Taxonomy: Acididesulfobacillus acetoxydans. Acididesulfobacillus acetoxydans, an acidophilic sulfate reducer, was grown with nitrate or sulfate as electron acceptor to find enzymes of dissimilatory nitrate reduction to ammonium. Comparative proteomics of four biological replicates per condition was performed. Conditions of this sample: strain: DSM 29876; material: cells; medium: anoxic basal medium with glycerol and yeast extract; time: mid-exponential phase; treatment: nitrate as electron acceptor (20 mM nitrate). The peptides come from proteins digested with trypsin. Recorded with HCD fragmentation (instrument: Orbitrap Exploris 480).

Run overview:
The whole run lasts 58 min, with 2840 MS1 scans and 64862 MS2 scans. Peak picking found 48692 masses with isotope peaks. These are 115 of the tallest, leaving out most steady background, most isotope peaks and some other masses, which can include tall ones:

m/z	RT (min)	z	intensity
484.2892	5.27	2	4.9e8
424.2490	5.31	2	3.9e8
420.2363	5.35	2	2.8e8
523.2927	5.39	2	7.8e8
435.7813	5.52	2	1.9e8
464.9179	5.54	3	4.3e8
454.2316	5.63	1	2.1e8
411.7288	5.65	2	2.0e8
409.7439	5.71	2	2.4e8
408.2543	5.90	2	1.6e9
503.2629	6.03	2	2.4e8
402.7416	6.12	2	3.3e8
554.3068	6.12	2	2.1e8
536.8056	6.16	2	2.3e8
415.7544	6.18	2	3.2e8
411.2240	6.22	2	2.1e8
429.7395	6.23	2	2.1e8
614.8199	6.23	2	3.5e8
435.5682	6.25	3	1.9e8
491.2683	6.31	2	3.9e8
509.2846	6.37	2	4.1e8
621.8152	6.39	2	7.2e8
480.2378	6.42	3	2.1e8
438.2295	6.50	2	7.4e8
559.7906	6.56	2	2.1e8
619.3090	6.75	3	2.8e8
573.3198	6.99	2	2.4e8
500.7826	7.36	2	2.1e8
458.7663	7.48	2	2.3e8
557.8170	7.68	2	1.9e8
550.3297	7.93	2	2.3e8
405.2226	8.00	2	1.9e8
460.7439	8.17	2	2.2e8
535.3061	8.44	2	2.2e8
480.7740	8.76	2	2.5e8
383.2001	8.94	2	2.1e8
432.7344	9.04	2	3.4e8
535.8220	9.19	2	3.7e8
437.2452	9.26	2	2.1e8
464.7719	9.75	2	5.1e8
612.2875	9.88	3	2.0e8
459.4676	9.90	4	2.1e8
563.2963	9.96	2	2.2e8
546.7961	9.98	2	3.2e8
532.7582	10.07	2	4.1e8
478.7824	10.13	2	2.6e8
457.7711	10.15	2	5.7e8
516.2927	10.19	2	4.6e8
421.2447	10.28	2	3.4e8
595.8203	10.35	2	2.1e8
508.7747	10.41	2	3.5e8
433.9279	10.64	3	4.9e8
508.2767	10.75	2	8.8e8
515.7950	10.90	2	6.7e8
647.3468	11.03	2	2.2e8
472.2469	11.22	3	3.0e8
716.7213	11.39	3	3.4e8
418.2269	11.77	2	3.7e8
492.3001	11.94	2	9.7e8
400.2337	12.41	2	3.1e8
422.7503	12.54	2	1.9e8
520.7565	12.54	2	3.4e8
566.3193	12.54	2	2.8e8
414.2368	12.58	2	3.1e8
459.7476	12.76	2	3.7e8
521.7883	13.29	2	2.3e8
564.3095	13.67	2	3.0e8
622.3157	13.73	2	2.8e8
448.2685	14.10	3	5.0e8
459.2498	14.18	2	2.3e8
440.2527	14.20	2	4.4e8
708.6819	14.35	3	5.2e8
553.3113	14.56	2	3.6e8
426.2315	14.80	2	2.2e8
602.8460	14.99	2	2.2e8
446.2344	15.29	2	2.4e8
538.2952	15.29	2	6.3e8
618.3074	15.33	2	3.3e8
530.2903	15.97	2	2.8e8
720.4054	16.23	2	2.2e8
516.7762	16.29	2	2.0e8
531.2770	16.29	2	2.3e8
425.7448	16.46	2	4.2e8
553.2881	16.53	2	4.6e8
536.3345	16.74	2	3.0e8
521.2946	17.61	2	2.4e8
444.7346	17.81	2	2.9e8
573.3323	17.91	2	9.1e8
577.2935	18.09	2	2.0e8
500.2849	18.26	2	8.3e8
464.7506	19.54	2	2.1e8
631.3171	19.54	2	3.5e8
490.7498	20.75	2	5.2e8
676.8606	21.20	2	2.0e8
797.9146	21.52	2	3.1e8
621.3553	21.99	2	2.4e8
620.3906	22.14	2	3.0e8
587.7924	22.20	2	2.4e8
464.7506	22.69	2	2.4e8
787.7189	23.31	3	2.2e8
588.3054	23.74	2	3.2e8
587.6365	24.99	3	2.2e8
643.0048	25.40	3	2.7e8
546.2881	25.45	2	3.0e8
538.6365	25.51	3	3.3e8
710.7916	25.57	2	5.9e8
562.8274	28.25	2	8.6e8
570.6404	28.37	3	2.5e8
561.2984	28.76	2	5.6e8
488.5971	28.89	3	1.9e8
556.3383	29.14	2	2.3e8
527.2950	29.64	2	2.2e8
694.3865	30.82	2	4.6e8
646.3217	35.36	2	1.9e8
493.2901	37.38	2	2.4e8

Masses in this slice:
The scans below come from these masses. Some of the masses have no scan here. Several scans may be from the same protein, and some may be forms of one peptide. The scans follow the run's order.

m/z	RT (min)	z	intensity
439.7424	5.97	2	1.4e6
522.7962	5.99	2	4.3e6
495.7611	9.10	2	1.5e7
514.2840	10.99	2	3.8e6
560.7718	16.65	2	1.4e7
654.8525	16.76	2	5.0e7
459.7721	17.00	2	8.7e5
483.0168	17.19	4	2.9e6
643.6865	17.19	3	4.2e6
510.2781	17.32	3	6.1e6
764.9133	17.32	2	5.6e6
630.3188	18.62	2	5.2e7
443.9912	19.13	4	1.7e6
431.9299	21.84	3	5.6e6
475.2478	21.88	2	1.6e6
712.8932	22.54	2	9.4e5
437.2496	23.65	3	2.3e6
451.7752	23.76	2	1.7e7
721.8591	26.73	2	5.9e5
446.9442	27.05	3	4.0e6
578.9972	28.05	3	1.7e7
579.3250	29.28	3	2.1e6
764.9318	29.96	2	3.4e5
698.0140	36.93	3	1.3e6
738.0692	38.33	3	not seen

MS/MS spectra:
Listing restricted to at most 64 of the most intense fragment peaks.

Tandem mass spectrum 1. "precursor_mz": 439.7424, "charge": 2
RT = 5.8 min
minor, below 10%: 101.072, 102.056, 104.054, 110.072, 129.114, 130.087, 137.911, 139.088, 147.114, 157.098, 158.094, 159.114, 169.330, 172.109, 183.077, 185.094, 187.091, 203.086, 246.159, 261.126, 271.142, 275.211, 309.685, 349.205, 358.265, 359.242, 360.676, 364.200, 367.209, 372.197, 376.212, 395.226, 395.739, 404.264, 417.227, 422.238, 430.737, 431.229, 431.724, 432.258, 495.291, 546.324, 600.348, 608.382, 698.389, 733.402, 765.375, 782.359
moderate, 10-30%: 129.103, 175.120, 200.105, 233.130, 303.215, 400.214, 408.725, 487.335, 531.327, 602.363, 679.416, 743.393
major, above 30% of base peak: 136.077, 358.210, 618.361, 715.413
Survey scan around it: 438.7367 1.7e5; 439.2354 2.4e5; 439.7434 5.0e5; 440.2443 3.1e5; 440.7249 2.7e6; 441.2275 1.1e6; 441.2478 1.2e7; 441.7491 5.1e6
Fragment assignments:
mz,ion
175.120,y1
303.215,y2
432.258,y3
531.327,y4
618.361,y5
309.685,y5²⁺
715.413,y6
358.210,y6²⁺
261.126,b2
158.094,y1-NH3
600.348,y5-H2O
698.389,y6-NH3
349.205,y6-H2O²⁺
233.130,a2
430.737,precursor-H2O²⁺
431.229,precursor-NH3²⁺
157.098,internal PS-CO
185.094,internal PS
102.056,Imm-E
129.114,Imm-R
136.077,Imm-Y
Proposed peptide: YPSVEKR, 0.99
Probable co-eluting peptide: M[Oxidation]MDKIAR (2+, m/z 440.72): y2 246.159, y3 359.242, y4 487.335, y5 602.363, y6 733.402

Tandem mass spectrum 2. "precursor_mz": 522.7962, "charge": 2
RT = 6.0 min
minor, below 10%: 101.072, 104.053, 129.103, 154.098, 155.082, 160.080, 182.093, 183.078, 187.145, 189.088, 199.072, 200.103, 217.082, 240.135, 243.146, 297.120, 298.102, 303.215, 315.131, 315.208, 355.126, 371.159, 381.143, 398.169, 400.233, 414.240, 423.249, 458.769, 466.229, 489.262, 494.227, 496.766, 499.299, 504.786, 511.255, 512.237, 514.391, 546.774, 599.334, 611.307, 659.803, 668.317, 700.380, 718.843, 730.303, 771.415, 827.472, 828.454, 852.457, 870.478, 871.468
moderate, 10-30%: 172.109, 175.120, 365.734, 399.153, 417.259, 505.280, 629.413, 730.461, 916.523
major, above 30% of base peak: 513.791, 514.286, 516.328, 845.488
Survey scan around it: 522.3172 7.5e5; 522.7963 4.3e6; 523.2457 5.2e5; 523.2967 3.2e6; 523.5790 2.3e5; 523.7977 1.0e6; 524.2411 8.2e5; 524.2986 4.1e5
Fragment assignments:
mz,ion
175.120,y1
303.215,y2
417.259,y3
516.328,y4
629.413,y5
315.208,y5²⁺
730.461,y6
365.734,y6²⁺
845.488,y7
423.249,y7²⁺
916.523,y8
458.769,y8²⁺
200.103,b2
315.131,b3
870.478,b8
400.233,y3-NH3
499.299,y4-NH3
827.472,y7-H2O
828.454,y7-NH3
414.240,y7-H2O²⁺
182.093,b2-H2O
183.078,b2-NH3
297.120,b3-H2O
298.102,b3-NH3
398.169,b4-H2O
399.153,b4-NH3
511.255,b5-H2O
512.237,b5-NH3
611.307,b6-NH3
852.457,b8-H2O
101.072,a1
172.109,a2
513.791,precursor-H2O²⁺
514.286,precursor-NH3²⁺
189.088,internal DT-CO
199.072,internal DT-H2O
217.082,internal DT
243.146,internal NK
Proposed peptide: QADTLVNKR, 0.99

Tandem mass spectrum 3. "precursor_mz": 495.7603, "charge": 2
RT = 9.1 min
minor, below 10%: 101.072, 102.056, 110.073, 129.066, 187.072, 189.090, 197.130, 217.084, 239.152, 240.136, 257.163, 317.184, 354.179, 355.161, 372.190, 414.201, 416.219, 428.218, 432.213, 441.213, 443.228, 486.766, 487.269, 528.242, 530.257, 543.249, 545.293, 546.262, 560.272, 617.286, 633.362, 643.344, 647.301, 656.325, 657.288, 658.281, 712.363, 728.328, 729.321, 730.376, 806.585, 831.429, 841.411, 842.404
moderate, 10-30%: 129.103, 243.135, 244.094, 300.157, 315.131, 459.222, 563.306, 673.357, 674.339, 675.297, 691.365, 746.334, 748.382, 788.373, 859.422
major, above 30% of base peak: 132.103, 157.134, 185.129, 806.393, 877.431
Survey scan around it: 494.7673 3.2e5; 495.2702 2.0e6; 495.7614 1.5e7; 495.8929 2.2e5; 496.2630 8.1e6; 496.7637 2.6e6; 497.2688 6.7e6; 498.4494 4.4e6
Fragment assignments:
mz,ion
132.103,y1
563.306,y5
691.365,y6
806.393,y7
877.431,y8
185.129,b2
300.157,b3
428.218,b4
643.344,b6
730.376,b7
859.422,b8
243.135,y2-H2O
545.293,y5-H2O
673.357,y6-H2O
674.339,y6-NH3
712.363,b7-H2O
841.411,b8-H2O
157.134,a2
831.429,a8
187.072,internal AD
189.090,internal SE-CO
217.084,internal SE
244.094,internal DQ
257.163,internal QK
315.131,internal ADQ
372.190,internal DQK
432.213,internal KSSE
443.228,internal ADQK
459.222,internal DQKS
101.072,Imm-Q
102.056,Imm-E
Proposed peptide: LADQKSSEL, 0.99

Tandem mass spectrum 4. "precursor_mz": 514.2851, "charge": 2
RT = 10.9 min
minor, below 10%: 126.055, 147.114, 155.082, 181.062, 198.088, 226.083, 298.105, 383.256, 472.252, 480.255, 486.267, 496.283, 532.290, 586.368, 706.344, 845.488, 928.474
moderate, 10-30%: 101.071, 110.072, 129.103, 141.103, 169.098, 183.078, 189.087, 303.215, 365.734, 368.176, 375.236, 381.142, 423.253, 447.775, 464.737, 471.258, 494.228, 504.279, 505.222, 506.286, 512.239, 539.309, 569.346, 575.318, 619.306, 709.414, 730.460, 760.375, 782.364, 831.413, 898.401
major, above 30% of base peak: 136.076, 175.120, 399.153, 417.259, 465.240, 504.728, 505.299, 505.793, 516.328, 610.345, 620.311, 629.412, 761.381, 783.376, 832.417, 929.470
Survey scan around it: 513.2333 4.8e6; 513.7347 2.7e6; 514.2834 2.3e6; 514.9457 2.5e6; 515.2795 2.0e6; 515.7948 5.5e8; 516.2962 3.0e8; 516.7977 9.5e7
Relative to scan 2, the neutral mass is about 17.02 Da lighter. Recurring here: that scan's y1, y2, y3, y4, y5, y6, y6²⁺ and y7. Shifted by that mass: that scan's b2 to 183.078, b3 to 298.105.
Fragment assignments:
mz,ion
175.120,y1
303.215,y2
417.259,y3
516.328,y4
629.412,y5
730.460,y6
365.734,y6²⁺
845.488,y7
183.078,b2
298.105,b3
399.153,b4
512.239,b5
381.142,b4-H2O
494.228,b5-H2O
155.082,a2
101.071,Imm-Q
Proposed peptide: [Gln->pyro-Glu]-QADTLVNKR, 0.99

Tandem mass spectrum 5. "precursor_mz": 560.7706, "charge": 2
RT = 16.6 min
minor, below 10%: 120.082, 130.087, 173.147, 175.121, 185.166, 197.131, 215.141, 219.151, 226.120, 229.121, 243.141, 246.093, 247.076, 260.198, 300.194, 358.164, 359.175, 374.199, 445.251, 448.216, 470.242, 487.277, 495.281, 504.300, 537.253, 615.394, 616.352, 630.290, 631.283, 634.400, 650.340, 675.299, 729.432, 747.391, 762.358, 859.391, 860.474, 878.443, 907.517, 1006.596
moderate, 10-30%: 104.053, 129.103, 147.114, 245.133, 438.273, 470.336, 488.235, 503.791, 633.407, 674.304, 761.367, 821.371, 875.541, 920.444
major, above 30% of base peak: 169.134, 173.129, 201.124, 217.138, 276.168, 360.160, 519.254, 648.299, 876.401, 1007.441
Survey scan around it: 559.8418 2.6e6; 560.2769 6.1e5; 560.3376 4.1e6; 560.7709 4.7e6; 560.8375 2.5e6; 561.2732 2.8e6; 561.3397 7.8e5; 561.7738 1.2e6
Fragment assignments:
mz,ion
175.121,y1
276.168,y2
448.216,y4
519.254,y5
648.299,y6
876.401,y8
1007.441,y9
245.133,b2
360.160,b3
630.290,y6-H2O
859.391,y8-NH3
217.138,a2
201.124,internal DI-CO
229.121,internal DI
247.076,internal MD
358.164,internal DIE
104.053,Imm-M
Proposed peptide: IMDIEAGDTR, 0.99
Probable co-eluting peptide: LMNKYPLIK (2+, m/z 560.34): y1 147.114, y2 260.198, b3 359.175, y4 470.336, b5 650.340, b6 747.391, b7 860.474, y7 875.541

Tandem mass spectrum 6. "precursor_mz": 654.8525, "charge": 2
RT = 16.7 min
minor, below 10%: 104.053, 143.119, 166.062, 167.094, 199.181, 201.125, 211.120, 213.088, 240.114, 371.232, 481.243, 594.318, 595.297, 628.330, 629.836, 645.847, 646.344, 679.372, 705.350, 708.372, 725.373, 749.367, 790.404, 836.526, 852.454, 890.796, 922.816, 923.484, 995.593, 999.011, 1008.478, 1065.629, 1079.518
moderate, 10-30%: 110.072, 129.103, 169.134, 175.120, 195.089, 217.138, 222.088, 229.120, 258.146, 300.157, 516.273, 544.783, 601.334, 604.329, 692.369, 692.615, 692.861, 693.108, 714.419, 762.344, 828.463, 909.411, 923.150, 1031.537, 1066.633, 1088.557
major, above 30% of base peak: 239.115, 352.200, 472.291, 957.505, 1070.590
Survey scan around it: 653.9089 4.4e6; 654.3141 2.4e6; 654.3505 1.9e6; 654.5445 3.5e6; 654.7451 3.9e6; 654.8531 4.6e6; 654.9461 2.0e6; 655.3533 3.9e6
Fragment assignments:
mz,ion
175.120,y1
472.291,y4
601.334,y5
714.419,y6
828.463,y7
957.505,y8
1070.590,y9
604.329,y10²⁺
239.115,b2
352.200,b3
481.243,b4
708.372,b6
211.120,a2
645.847,precursor-H2O²⁺
646.344,precursor-NH3²⁺
201.125,internal LS
110.072,Imm-H
Proposed peptide: THLENLEPLSR, 0.99
Probable co-eluting peptide: VEAVFNTDEGAR (2+, m/z 654.32): b2 229.120, b3 300.157, y7 762.344, y8 909.411, y9 1008.478, y10 1079.518

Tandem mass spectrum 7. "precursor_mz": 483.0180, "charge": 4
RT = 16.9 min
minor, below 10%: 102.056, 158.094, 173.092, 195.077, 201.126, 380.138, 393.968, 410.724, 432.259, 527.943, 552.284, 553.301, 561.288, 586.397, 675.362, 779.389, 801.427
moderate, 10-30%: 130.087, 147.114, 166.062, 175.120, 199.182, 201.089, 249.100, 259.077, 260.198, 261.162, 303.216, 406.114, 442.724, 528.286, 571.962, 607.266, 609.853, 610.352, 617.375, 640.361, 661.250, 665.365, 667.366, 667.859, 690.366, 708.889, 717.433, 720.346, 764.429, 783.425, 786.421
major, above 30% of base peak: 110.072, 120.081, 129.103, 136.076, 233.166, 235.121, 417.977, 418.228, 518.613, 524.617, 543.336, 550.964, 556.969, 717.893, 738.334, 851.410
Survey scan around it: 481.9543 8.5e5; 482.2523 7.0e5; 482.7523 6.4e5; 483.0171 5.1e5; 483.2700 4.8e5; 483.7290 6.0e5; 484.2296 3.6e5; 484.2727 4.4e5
Relative to scan 1, the neutral mass is about 1050.57 Da heavier. Recurring here: scan 1's y1, y2 and y3.
Fragment assignments:
mz,ion
175.120,y1
303.216,y2
432.259,y3
609.853,y10²⁺
667.366,y11²⁺
717.893,y12²⁺
786.421,y13²⁺
524.617,y13³⁺
556.969,y14³⁺
417.977,y14⁴⁺
261.162,b2
158.094,y1-NH3
708.889,y12-H2O²⁺
233.166,a2
235.121,internal PH
102.056,Imm-E
110.072,Imm-H
120.081,Imm-F
136.076,Imm-Y
418.228,y14⁴⁺ isotope
610.352,y10²⁺ isotope
Proposed peptide: FLPHTDLARYPSVEKR, 0.99

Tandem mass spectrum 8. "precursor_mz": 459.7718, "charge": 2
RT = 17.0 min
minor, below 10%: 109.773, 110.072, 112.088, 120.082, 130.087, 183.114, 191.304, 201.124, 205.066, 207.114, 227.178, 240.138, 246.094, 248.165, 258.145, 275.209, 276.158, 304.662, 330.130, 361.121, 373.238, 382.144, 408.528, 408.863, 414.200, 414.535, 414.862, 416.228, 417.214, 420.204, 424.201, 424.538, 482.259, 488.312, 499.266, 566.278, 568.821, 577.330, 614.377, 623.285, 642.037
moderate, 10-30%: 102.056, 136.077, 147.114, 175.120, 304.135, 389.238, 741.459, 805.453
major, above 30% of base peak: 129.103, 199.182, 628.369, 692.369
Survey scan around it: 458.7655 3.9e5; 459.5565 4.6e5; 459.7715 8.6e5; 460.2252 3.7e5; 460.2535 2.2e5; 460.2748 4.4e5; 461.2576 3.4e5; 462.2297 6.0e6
Fragment assignments:
mz,ion
147.114,y1
276.158,y2
389.238,y3
488.312,y4
692.369,y6
805.453,y7
227.178,b2
129.103,y1-H2O
130.087,y1-NH3
258.145,y2-H2O
628.369,y6-CH4SO
741.459,y7-CH4SO
199.182,a2
205.066,internal GM[Oxidation]
304.135,internal GM[Oxidation]V
102.056,Imm-E
Proposed peptide: LIGM[Oxidation]VLEK, 0.99

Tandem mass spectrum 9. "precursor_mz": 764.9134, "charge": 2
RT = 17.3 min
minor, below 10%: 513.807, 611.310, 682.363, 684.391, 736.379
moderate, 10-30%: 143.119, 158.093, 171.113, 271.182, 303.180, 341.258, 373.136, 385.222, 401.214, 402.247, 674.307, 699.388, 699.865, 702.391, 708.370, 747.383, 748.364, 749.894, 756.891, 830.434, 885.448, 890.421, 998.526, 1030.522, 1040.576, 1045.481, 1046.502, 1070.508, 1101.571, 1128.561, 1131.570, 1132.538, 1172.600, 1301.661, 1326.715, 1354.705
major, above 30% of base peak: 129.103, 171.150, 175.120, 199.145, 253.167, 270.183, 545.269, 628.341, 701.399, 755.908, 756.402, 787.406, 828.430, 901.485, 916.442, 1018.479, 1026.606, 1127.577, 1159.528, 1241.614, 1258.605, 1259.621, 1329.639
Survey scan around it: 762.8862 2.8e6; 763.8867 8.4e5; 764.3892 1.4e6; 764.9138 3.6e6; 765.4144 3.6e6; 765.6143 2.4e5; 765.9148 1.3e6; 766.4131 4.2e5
Fragment assignments:
mz,ion
175.120,y1
402.247,y3
701.399,y6
830.434,y7
901.485,y8
1030.522,y9
1101.571,y10
1172.600,y11
1259.621,y12
708.370,y13²⁺
628.341,b6
699.388,b7
828.430,b8
885.448,b9
998.526,b10
1127.577,b11
1241.614,b12
1354.705,b13
158.093,y1-NH3
271.182,y2-NH3
385.222,y3-NH3
699.865,y13-NH3²⁺
253.167,b2-NH3
611.310,b6-NH3
682.363,b7-NH3
1326.715,a13
755.908,precursor-H2O²⁺
756.402,precursor-NH3²⁺
143.119,internal GL-CO
171.113,internal GL
Proposed peptide: IRSAAEAEGLENLR, 0.99
Probable co-eluting peptide: VVAVNEELEGSPER (2+, m/z 764.39): b2 199.145, b3 270.183, y5 545.269, y8 916.442, y9 1045.481, y10 1159.528, y11 1258.605, y12 1329.639

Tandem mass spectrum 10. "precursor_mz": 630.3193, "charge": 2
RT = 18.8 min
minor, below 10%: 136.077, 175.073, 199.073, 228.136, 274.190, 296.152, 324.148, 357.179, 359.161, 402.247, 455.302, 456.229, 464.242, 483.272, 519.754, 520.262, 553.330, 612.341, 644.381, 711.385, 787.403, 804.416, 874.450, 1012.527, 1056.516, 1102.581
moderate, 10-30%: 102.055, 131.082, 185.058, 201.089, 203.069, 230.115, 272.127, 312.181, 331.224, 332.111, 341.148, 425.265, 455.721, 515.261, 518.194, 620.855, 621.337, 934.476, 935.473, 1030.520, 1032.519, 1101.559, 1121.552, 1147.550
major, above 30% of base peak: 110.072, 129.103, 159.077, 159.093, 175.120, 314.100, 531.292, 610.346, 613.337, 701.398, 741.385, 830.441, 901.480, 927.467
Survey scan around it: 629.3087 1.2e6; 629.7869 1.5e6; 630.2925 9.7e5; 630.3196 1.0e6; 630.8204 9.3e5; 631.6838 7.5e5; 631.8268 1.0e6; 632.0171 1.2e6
Against scan 9, the neutral mass is about 269.19 Da lighter. Shared peaks include that scan's y1, y3, y6, y7, y8, y9 and y10. Shifted by that mass: that scan's b6 to 359.161 (b4 here).
Fragment assignments:
mz,ion
175.120,y1
402.247,y3
531.292,y4
644.381,y5
701.398,y6
830.441,y7
901.480,y8
1030.520,y9
1101.559,y10
159.077,b2
230.115,b3
359.161,b4
341.148,b4-H2O
131.082,a2
272.127,internal AAE
357.179,internal LEN
102.055,Imm-E
Proposed peptide: SAAEAEGLENLR, 0.99
Probable co-eluting peptide: DSEWMGQIHR (2+, m/z 629.79): b2 203.069, y2 312.181, b3 332.111, y3 425.265, b4 518.194, y5 610.346, y6 741.385, y7 927.467, y8 1056.516

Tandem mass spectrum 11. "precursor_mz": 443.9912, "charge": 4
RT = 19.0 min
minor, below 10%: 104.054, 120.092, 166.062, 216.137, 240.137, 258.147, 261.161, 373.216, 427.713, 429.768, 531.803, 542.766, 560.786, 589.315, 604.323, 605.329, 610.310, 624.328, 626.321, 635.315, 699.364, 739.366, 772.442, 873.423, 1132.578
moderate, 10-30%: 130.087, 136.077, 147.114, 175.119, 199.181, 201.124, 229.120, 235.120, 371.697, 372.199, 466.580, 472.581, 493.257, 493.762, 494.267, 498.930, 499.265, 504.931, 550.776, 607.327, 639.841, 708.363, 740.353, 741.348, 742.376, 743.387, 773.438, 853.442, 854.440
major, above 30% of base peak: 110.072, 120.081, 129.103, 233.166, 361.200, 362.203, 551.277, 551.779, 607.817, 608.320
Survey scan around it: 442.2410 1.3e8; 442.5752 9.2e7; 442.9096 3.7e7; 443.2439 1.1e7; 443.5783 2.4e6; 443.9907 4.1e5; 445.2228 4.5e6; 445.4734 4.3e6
Relative to scan 7, this peptide measures about 156.11 Da lighter. Recurring here: that scan's b2. Moved by the same mass, divided by the ion's charge: that scan's y2 to 147.114 (y1 here), y10²⁺ to 531.803 (y9²⁺ here), y11²⁺ to 589.315 (y10²⁺ here), y12²⁺ to 639.841 (y11²⁺ here), y13²⁺ to 708.363 (y12²⁺ here).
Fragment assignments:
mz,ion
147.114,y1
531.803,y9²⁺
589.315,y10²⁺
639.841,y11²⁺
708.363,y12²⁺
472.581,y12³⁺
504.931,y13³⁺
261.161,b2
607.817,b10²⁺
129.103,y1-H2O
130.087,y1-NH3
258.147,y2-H2O
699.364,y12-H2O²⁺
233.166,a2
635.315,internal PHTDLA
110.072,Imm-H
120.081,Imm-F
136.077,Imm-Y
Proposed peptide: FLPHTDLARYPSVEK, 0.99

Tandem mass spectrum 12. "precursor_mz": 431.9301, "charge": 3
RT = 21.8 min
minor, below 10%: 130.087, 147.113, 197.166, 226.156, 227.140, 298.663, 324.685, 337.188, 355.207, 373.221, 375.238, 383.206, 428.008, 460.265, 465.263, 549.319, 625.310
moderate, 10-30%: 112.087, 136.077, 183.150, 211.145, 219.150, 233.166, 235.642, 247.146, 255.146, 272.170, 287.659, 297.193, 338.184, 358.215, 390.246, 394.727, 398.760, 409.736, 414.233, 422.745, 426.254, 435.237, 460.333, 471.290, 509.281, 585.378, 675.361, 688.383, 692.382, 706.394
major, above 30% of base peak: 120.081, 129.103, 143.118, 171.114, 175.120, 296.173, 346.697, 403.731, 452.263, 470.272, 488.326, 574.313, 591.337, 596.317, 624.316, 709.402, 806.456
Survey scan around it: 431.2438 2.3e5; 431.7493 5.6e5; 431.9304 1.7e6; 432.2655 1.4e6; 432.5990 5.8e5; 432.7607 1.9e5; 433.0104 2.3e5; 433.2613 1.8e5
Fragment assignments: no ion series assigned
Proposed peptide: unknown

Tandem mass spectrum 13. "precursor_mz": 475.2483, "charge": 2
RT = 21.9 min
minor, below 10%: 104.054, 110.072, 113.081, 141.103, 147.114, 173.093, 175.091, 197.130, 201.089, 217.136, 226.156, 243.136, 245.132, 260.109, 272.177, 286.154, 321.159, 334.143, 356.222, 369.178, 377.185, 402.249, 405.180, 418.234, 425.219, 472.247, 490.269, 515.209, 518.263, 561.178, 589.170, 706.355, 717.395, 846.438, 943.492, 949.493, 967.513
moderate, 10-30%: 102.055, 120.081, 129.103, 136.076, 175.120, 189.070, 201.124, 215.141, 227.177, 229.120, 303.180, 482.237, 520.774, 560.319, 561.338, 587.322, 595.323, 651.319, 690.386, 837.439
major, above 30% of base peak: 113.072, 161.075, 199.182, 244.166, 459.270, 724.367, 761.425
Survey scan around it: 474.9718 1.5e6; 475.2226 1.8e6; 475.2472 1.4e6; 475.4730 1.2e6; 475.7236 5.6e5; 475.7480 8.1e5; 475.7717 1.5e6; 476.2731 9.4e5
Fragment assignments:
mz,ion
147.114,y1
244.166,y2
561.338,y5
690.386,y6
761.425,y7
189.070,b2
260.109,b3
129.103,y1-H2O
226.156,y2-H2O
161.075,a2
949.493,precursor
334.143,internal EGF
405.180,internal AEGF
102.055,Imm-E
104.054,Imm-M
120.081,Imm-F
Proposed peptide: GMAEGFIPK, 0.99
Probable co-eluting peptide: LIEIGSYR (2+, m/z 475.77): y1 175.120, b2 227.177, b3 356.222, y3 425.219, y4 482.237, y5 595.323, y6 724.367

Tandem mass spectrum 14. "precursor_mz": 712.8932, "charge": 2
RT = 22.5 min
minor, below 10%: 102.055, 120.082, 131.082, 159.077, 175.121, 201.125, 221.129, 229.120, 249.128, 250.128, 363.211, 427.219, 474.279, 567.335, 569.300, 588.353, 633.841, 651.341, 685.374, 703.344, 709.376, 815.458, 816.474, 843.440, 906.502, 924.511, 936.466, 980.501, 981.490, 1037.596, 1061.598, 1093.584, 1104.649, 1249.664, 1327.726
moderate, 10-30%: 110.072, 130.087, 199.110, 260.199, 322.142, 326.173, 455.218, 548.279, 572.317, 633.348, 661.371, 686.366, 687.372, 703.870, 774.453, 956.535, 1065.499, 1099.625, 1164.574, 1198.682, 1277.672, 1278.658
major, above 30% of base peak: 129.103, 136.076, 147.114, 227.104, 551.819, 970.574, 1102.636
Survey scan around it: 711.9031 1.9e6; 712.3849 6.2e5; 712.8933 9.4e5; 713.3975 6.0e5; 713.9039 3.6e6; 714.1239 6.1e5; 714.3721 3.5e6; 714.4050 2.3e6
Fragment assignments:
mz,ion
175.121,y1
548.279,y5
661.371,y6
774.453,y7
970.574,y9
1099.625,y10
1198.682,y11
1327.726,y12
227.104,b2
326.173,b3
455.218,b4
651.341,b6
199.110,a2
427.219,a4
102.055,Imm-E
Proposed peptide: PEVEPVILTGQSR, 0.99

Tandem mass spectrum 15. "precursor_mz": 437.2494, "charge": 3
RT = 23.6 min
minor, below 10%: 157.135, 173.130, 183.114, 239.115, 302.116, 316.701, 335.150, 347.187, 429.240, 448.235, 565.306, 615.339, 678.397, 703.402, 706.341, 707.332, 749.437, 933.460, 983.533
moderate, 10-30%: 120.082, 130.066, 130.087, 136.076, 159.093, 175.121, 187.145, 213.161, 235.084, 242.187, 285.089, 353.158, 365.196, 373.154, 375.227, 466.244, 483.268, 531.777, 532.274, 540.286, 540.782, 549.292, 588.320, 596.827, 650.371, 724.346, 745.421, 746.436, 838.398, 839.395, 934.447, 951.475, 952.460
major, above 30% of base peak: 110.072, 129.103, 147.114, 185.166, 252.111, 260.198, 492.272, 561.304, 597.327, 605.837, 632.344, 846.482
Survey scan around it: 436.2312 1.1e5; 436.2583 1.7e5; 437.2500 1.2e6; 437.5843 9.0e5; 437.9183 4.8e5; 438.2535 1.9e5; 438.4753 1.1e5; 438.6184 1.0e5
Fragment assignments:
mz,ion
147.114,y1
260.198,y2
375.227,y3
561.304,y4
632.344,y5
745.421,y6
846.482,y7
983.533,y8
492.272,y8²⁺
549.292,y9²⁺
605.837,y10²⁺
213.161,b2
565.306,b5
678.397,b6
749.437,b7
129.103,y1-H2O
130.087,y1-NH3
242.187,y2-H2O
483.268,y8-H2O²⁺
540.286,y9-H2O²⁺
540.782,y9-NH3²⁺
596.827,y10-H2O²⁺
597.327,y10-NH3²⁺
185.166,a2
239.115,internal HT
252.111,internal NH
302.116,internal WD
335.150,internal NHT-H2O
353.158,internal NHT
365.196,internal LNH
373.154,internal AWD
466.244,internal LNHT
110.072,Imm-H
159.093,Imm-W
Proposed peptide: VLNHTLAWDLK, 0.99

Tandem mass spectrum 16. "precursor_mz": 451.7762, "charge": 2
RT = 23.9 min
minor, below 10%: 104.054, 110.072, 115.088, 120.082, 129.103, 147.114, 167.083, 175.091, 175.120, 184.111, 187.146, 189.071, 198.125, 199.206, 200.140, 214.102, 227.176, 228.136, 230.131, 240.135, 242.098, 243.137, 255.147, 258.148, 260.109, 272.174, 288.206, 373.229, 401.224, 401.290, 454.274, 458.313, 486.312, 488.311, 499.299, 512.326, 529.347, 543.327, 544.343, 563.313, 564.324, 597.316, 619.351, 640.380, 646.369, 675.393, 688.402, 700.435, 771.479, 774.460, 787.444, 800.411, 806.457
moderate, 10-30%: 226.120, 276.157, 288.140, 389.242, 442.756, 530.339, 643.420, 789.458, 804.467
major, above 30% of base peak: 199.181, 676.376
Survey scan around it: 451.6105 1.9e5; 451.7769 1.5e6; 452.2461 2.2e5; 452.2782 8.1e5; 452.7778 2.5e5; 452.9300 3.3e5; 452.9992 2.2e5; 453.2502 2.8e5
Compared with scan 8, this peptide measures about 15.99 Da lighter. The peaks in common include scan 8's b2, y1, y2, y3 and y4. Shifted by that mass: scan 8's y6 to 676.376, y7 to 789.458.
Fragment assignments:
mz,ion
147.114,y1
276.157,y2
389.242,y3
488.311,y4
619.351,y5
676.376,y6
789.458,y7
227.176,b2
129.103,y1-H2O
258.148,y2-H2O
199.181,a2
189.071,internal GM
243.137,internal LE
288.140,internal GMV
401.224,internal IGMV
104.054,Imm-M
Proposed peptide: LIGMVLEK, 0.99

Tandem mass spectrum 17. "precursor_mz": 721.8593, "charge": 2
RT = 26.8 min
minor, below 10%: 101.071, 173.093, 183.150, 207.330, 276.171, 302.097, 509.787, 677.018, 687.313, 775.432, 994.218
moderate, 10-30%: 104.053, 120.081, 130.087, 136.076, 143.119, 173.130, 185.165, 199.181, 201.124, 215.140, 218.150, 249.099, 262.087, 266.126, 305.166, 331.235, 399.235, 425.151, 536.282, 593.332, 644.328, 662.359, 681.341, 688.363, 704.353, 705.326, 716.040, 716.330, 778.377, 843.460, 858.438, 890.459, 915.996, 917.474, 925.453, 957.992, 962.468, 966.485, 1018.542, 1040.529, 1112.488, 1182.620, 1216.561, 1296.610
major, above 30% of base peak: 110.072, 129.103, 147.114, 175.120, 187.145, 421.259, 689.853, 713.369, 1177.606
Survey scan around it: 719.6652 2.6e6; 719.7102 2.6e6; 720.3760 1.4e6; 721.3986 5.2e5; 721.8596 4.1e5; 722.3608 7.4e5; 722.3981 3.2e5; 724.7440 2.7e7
Fragment assignments:
mz,ion
147.114,y1
218.150,y2
331.235,y3
662.359,y6
775.432,y7
890.459,y8
1018.542,y9
509.787,y9²⁺
262.087,b2
425.151,b3
1112.488,b9
1296.610,b11
129.103,y1-H2O
130.087,y1-NH3
201.124,y2-NH3
104.053,Imm-M
136.076,Imm-Y
Proposed peptide: M[Oxidation]NYKDIAEMLAK, 0.99

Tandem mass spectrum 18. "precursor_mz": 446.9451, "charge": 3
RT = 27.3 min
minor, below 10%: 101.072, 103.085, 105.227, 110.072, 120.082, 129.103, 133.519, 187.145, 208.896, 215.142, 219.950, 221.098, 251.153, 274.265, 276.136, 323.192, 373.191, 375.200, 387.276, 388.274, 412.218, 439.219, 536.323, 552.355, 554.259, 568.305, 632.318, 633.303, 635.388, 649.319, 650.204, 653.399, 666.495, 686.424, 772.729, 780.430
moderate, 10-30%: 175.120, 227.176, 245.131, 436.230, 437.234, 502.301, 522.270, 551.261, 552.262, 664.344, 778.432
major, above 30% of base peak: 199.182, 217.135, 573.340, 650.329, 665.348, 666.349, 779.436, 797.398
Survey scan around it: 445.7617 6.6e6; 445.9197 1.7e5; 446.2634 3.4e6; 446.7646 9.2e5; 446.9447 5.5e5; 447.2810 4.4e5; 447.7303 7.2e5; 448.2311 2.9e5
Fragment assignments:
mz,ion
175.120,y1
387.276,y3
502.301,y4
573.340,y5
686.424,y6
552.355,b6
653.399,b7
635.388,b7-H2O
Proposed peptide: LKGPGVTIADVLR, 0.90

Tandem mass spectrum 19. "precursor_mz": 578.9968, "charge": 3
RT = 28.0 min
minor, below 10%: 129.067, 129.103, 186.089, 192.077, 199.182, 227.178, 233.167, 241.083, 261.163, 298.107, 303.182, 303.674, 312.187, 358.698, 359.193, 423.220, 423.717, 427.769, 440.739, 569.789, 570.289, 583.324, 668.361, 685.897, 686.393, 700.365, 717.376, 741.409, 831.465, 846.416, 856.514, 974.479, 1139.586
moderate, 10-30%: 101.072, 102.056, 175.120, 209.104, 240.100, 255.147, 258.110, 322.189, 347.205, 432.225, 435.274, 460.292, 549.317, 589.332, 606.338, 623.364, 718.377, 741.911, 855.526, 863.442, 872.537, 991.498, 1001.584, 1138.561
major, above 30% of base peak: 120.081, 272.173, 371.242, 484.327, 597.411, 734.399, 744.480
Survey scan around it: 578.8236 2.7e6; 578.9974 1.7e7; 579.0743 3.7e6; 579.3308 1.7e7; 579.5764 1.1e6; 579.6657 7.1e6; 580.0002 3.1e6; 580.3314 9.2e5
Fragment assignments:
mz,ion
175.120,y1
272.173,y2
371.242,y3
484.327,y4
597.411,y5
744.480,y6
872.537,y7
1001.584,y8
209.104,b2
322.189,b3
435.274,b4
549.317,b5
606.338,b6
303.674,b6²⁺
734.399,b7
863.442,b8
432.225,b8²⁺
991.498,b9
1138.561,b10
569.789,b10²⁺
255.147,y2-NH3
717.376,b7-NH3
358.698,b7-H2O²⁺
359.193,b7-NH3²⁺
846.416,b8-NH3
423.220,b8-H2O²⁺
974.479,b9-NH3
186.089,internal GQ
199.182,internal LL-CO
227.178,internal LL
233.167,internal FL-CO
240.100,internal QE-H2O
258.110,internal QE
261.163,internal FL
101.072,Imm-Q
102.056,Imm-E
120.081,Imm-F
570.289,b10²⁺ isotope
Proposed peptide: AHLLNGQEQFLLVPR, 0.99
Probable co-eluting peptide: RLDSLTKPQGSLGQLEEIATR (4+, m/z 578.82): y3 347.205, y4 460.292, y5 589.332, y6 718.377, y7 831.465

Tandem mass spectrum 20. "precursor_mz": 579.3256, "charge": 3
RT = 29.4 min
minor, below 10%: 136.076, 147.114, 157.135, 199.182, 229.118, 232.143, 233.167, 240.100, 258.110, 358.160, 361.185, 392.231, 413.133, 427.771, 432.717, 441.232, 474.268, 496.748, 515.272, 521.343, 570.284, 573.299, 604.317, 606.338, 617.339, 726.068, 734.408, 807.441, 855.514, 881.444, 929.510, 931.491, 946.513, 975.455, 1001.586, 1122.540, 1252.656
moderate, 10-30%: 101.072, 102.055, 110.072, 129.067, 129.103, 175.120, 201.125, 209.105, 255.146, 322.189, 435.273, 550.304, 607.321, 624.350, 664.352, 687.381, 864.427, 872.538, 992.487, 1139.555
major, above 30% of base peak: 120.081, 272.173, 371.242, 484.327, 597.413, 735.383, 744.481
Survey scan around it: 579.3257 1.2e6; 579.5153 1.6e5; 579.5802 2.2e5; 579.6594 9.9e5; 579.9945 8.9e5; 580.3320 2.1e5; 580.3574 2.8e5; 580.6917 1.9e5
Compared with scan 19, this peptide measures about 0.99 Da heavier. Shared peaks include scan 19's y1, y2, y3, y4, y5, y6, y7 and y8. Moved by the same mass, divided by the ion's charge: that scan's b5 to 550.304, b6 to 607.321, b7 to 735.383, b8 to 864.427, b8²⁺ to 432.717.
Fragment assignments:
mz,ion
175.120,y1
272.173,y2
371.242,y3
484.327,y4
597.413,y5
744.481,y6
872.538,y7
1001.586,y8
209.105,b2
322.189,b3
435.273,b4
550.304,b5
607.321,b6
735.383,b7
864.427,b8
432.717,b8²⁺
992.487,b9
496.748,b9²⁺
1139.555,b10
570.284,b10²⁺
255.146,y2-NH3
855.514,y7-NH3
975.455,b9-NH3
201.125,internal LN[Deamidated]-CO
229.118,internal LN[Deamidated]
240.100,internal QE-H2O
258.110,internal QE
101.072,Imm-Q
102.055,Imm-E
110.072,Imm-H
120.081,Imm-F
Proposed peptide: AHLLN[Deamidated]GQEQFLLVPR, 0.98

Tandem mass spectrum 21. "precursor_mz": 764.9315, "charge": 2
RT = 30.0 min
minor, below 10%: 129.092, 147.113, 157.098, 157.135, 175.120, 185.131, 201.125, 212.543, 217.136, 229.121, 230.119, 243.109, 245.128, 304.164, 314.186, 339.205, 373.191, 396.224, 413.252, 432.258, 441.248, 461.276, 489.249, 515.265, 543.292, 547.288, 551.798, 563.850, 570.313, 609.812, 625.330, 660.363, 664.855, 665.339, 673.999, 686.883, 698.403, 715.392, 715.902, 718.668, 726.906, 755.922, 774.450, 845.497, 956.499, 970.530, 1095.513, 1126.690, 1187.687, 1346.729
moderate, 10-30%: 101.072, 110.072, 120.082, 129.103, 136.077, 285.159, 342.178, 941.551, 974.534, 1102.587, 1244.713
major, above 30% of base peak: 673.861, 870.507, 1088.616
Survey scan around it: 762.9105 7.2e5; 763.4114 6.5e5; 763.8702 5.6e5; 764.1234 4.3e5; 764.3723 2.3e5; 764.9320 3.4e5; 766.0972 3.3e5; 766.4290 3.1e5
Fragment assignments:
mz,ion
147.113,y1
432.258,y3
547.288,y4
660.363,y5
870.507,y7
941.551,y8
1088.616,y9
1187.687,y10
1244.713,y11
686.883,y12²⁺
715.392,y13²⁺
157.098,b2
285.159,b3
342.178,b4
441.248,b5
570.313,b6-H2O
129.103,a2
314.186,a4
413.252,a5
755.922,precursor-H2O²⁺
201.125,internal ID-CO
229.121,internal ID
243.109,internal GQG
101.072,Imm-Q
120.082,Imm-F
Proposed peptide: VGQGVFAPLIDREK, 0.99

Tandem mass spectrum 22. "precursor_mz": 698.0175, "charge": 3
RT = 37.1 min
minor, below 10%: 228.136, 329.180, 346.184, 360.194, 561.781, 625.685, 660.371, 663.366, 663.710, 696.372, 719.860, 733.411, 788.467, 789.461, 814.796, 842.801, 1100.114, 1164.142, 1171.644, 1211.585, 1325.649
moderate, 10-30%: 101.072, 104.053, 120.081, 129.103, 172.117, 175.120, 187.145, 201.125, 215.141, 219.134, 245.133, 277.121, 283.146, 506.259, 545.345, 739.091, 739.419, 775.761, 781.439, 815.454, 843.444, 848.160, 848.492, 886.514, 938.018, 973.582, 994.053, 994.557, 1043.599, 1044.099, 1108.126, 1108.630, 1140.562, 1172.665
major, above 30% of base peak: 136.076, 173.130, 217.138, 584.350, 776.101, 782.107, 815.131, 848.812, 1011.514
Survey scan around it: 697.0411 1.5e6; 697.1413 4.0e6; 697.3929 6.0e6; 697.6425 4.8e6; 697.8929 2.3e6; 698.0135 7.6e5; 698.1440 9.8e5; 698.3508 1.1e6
Fragment assignments:
mz,ion
175.120,y1
1011.514,y8
506.259,y8²⁺
1140.562,y9
1211.585,y10
1325.649,y11
719.860,y12²⁺
215.141,b2
561.781,y9-H2O²⁺
360.194,b3-H2O
187.145,a2
104.053,Imm-M
120.081,Imm-F
136.076,Imm-Y
Proposed peptide: LTYFELNAEPAFMDKFR, 0.90
Probable co-eluting peptide: MITVQQVITDRDTLAQALKDKIER (4+, m/z 697.14): b2 245.133, b3 346.184, y4 545.345, y5 660.371, y6 788.467

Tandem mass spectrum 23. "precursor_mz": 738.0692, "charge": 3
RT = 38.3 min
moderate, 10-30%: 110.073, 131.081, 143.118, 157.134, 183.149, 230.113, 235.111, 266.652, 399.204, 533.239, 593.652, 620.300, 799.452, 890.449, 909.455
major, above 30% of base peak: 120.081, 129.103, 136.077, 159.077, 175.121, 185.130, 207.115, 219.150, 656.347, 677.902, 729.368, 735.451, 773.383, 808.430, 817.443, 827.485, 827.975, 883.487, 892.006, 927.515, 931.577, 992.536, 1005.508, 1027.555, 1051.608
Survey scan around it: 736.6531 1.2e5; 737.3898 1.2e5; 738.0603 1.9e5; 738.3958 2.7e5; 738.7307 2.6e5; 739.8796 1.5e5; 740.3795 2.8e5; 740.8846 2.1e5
Against scan 10, the neutral mass is about 952.56 Da heavier. Recurring here: that scan's b2, b3 and y1.
Fragment assignments:
mz,ion
175.121,y1
677.902,y12²⁺
827.485,y15²⁺
892.006,y16²⁺
927.515,y17²⁺
1027.555,y19²⁺
159.077,b2
230.113,b3
883.487,y16-NH3²⁺
131.081,a2
Proposed peptide: SAAEAEGLENLRQAVLGTLNR, 0.90

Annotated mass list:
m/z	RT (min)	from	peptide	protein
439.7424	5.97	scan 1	YPSVEKR	Ferredoxin (A0A8S0W3F2)
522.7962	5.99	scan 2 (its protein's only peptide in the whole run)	QADTLVNKR	ECF transporter S component (A0A8S0WH16) (rests on one peptide)
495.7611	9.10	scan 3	LADQKSSEL	Ferredoxin (A0A8S0W3F2)
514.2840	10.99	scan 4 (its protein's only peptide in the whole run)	[Gln->pyro-Glu]-QADTLVNKR	ECF transporter S component (A0A8S0WH16) (rests on one peptide)
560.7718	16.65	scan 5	IMDIEAGDTR	Ferredoxin (A0A8S0W3F2)
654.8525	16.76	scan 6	THLENLEPLSR	Ferredoxin (A0A8S0W3F2)
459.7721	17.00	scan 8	LIGM[Oxidation]VLEK	2-hydroxyhexa-2,4-dienoate hydratase (A0A8S0X4M9)
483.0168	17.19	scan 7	FLPHTDLARYPSVEKR	Ferredoxin (A0A8S0W3F2)
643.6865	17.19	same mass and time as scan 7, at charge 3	FLPHTDLARYPSVEKR	Ferredoxin (A0A8S0W3F2)
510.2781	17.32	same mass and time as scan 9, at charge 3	IRSAAEAEGLENLR	Ferredoxin (A0A8S0W3F2)
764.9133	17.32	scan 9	IRSAAEAEGLENLR	Ferredoxin (A0A8S0W3F2)
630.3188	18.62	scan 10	SAAEAEGLENLR	Ferredoxin (A0A8S0W3F2)
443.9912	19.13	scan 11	FLPHTDLARYPSVEK	Ferredoxin (A0A8S0W3F2)
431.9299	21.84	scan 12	no label	-
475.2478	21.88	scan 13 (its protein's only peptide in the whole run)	GMAEGFIPK	Prepilin-type N-terminal cleavage/methylation domain protein (A0A8S0XBT5) (rests on one peptide)
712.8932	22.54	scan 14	PEVEPVILTGQSR	Ferredoxin (A0A8S0W3F2)
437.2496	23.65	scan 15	VLNHTLAWDLK	DUF2442 domain-containing protein (A0A8S0W9J9)
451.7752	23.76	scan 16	LIGMVLEK	2-hydroxyhexa-2,4-dienoate hydratase (A0A8S0X4M9)
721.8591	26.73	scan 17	M[Oxidation]NYKDIAEMLAK	2-hydroxyhexa-2,4-dienoate hydratase (A0A8S0X4M9)
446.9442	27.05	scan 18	LKGPGVTIADVLR	2-hydroxyhexa-2,4-dienoate hydratase (A0A8S0X4M9)
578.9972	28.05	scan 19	AHLLNGQEQFLLVPR	Ferredoxin (A0A8S0W3F2)
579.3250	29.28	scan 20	AHLLN[Deamidated]GQEQFLLVPR	Ferredoxin (A0A8S0W3F2)
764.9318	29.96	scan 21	VGQGVFAPLIDREK	DUF2442 domain-containing protein (A0A8S0W9J9)
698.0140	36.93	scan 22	LTYFELNAEPAFMDKFR	Ferredoxin (A0A8S0W3F2)
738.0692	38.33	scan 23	SAAEAEGLENLRQAVLGTLNR	Ferredoxin (A0A8S0W3F2)

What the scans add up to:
- Scans 1, 3, 5, 6, 7, 9, 10, 11, 14, 19, 20, 22 and 23: 12 peptides of Ferredoxin (DEACI_1551, A0A8S0W3F2). These scans cover residues 4-27, 95-104, 152-174, 366-380, 489-505 and 509-533 of its 533 residues.
- Scans 8, 16, 17 and 18: 3 peptides of 2-hydroxyhexa-2,4-dienoate hydratase (DEACI_1573, A0A8S0X4M9). These scans cover residues 1-12, 113-125 and 177-184 of its 257 residues.
- Scans 15 and 21: 2 peptides of DUF2442 domain-containing protein (DEACI_3338, A0A8S0W9J9). These scans cover residues 36-49 and 56-66 of its 104 residues.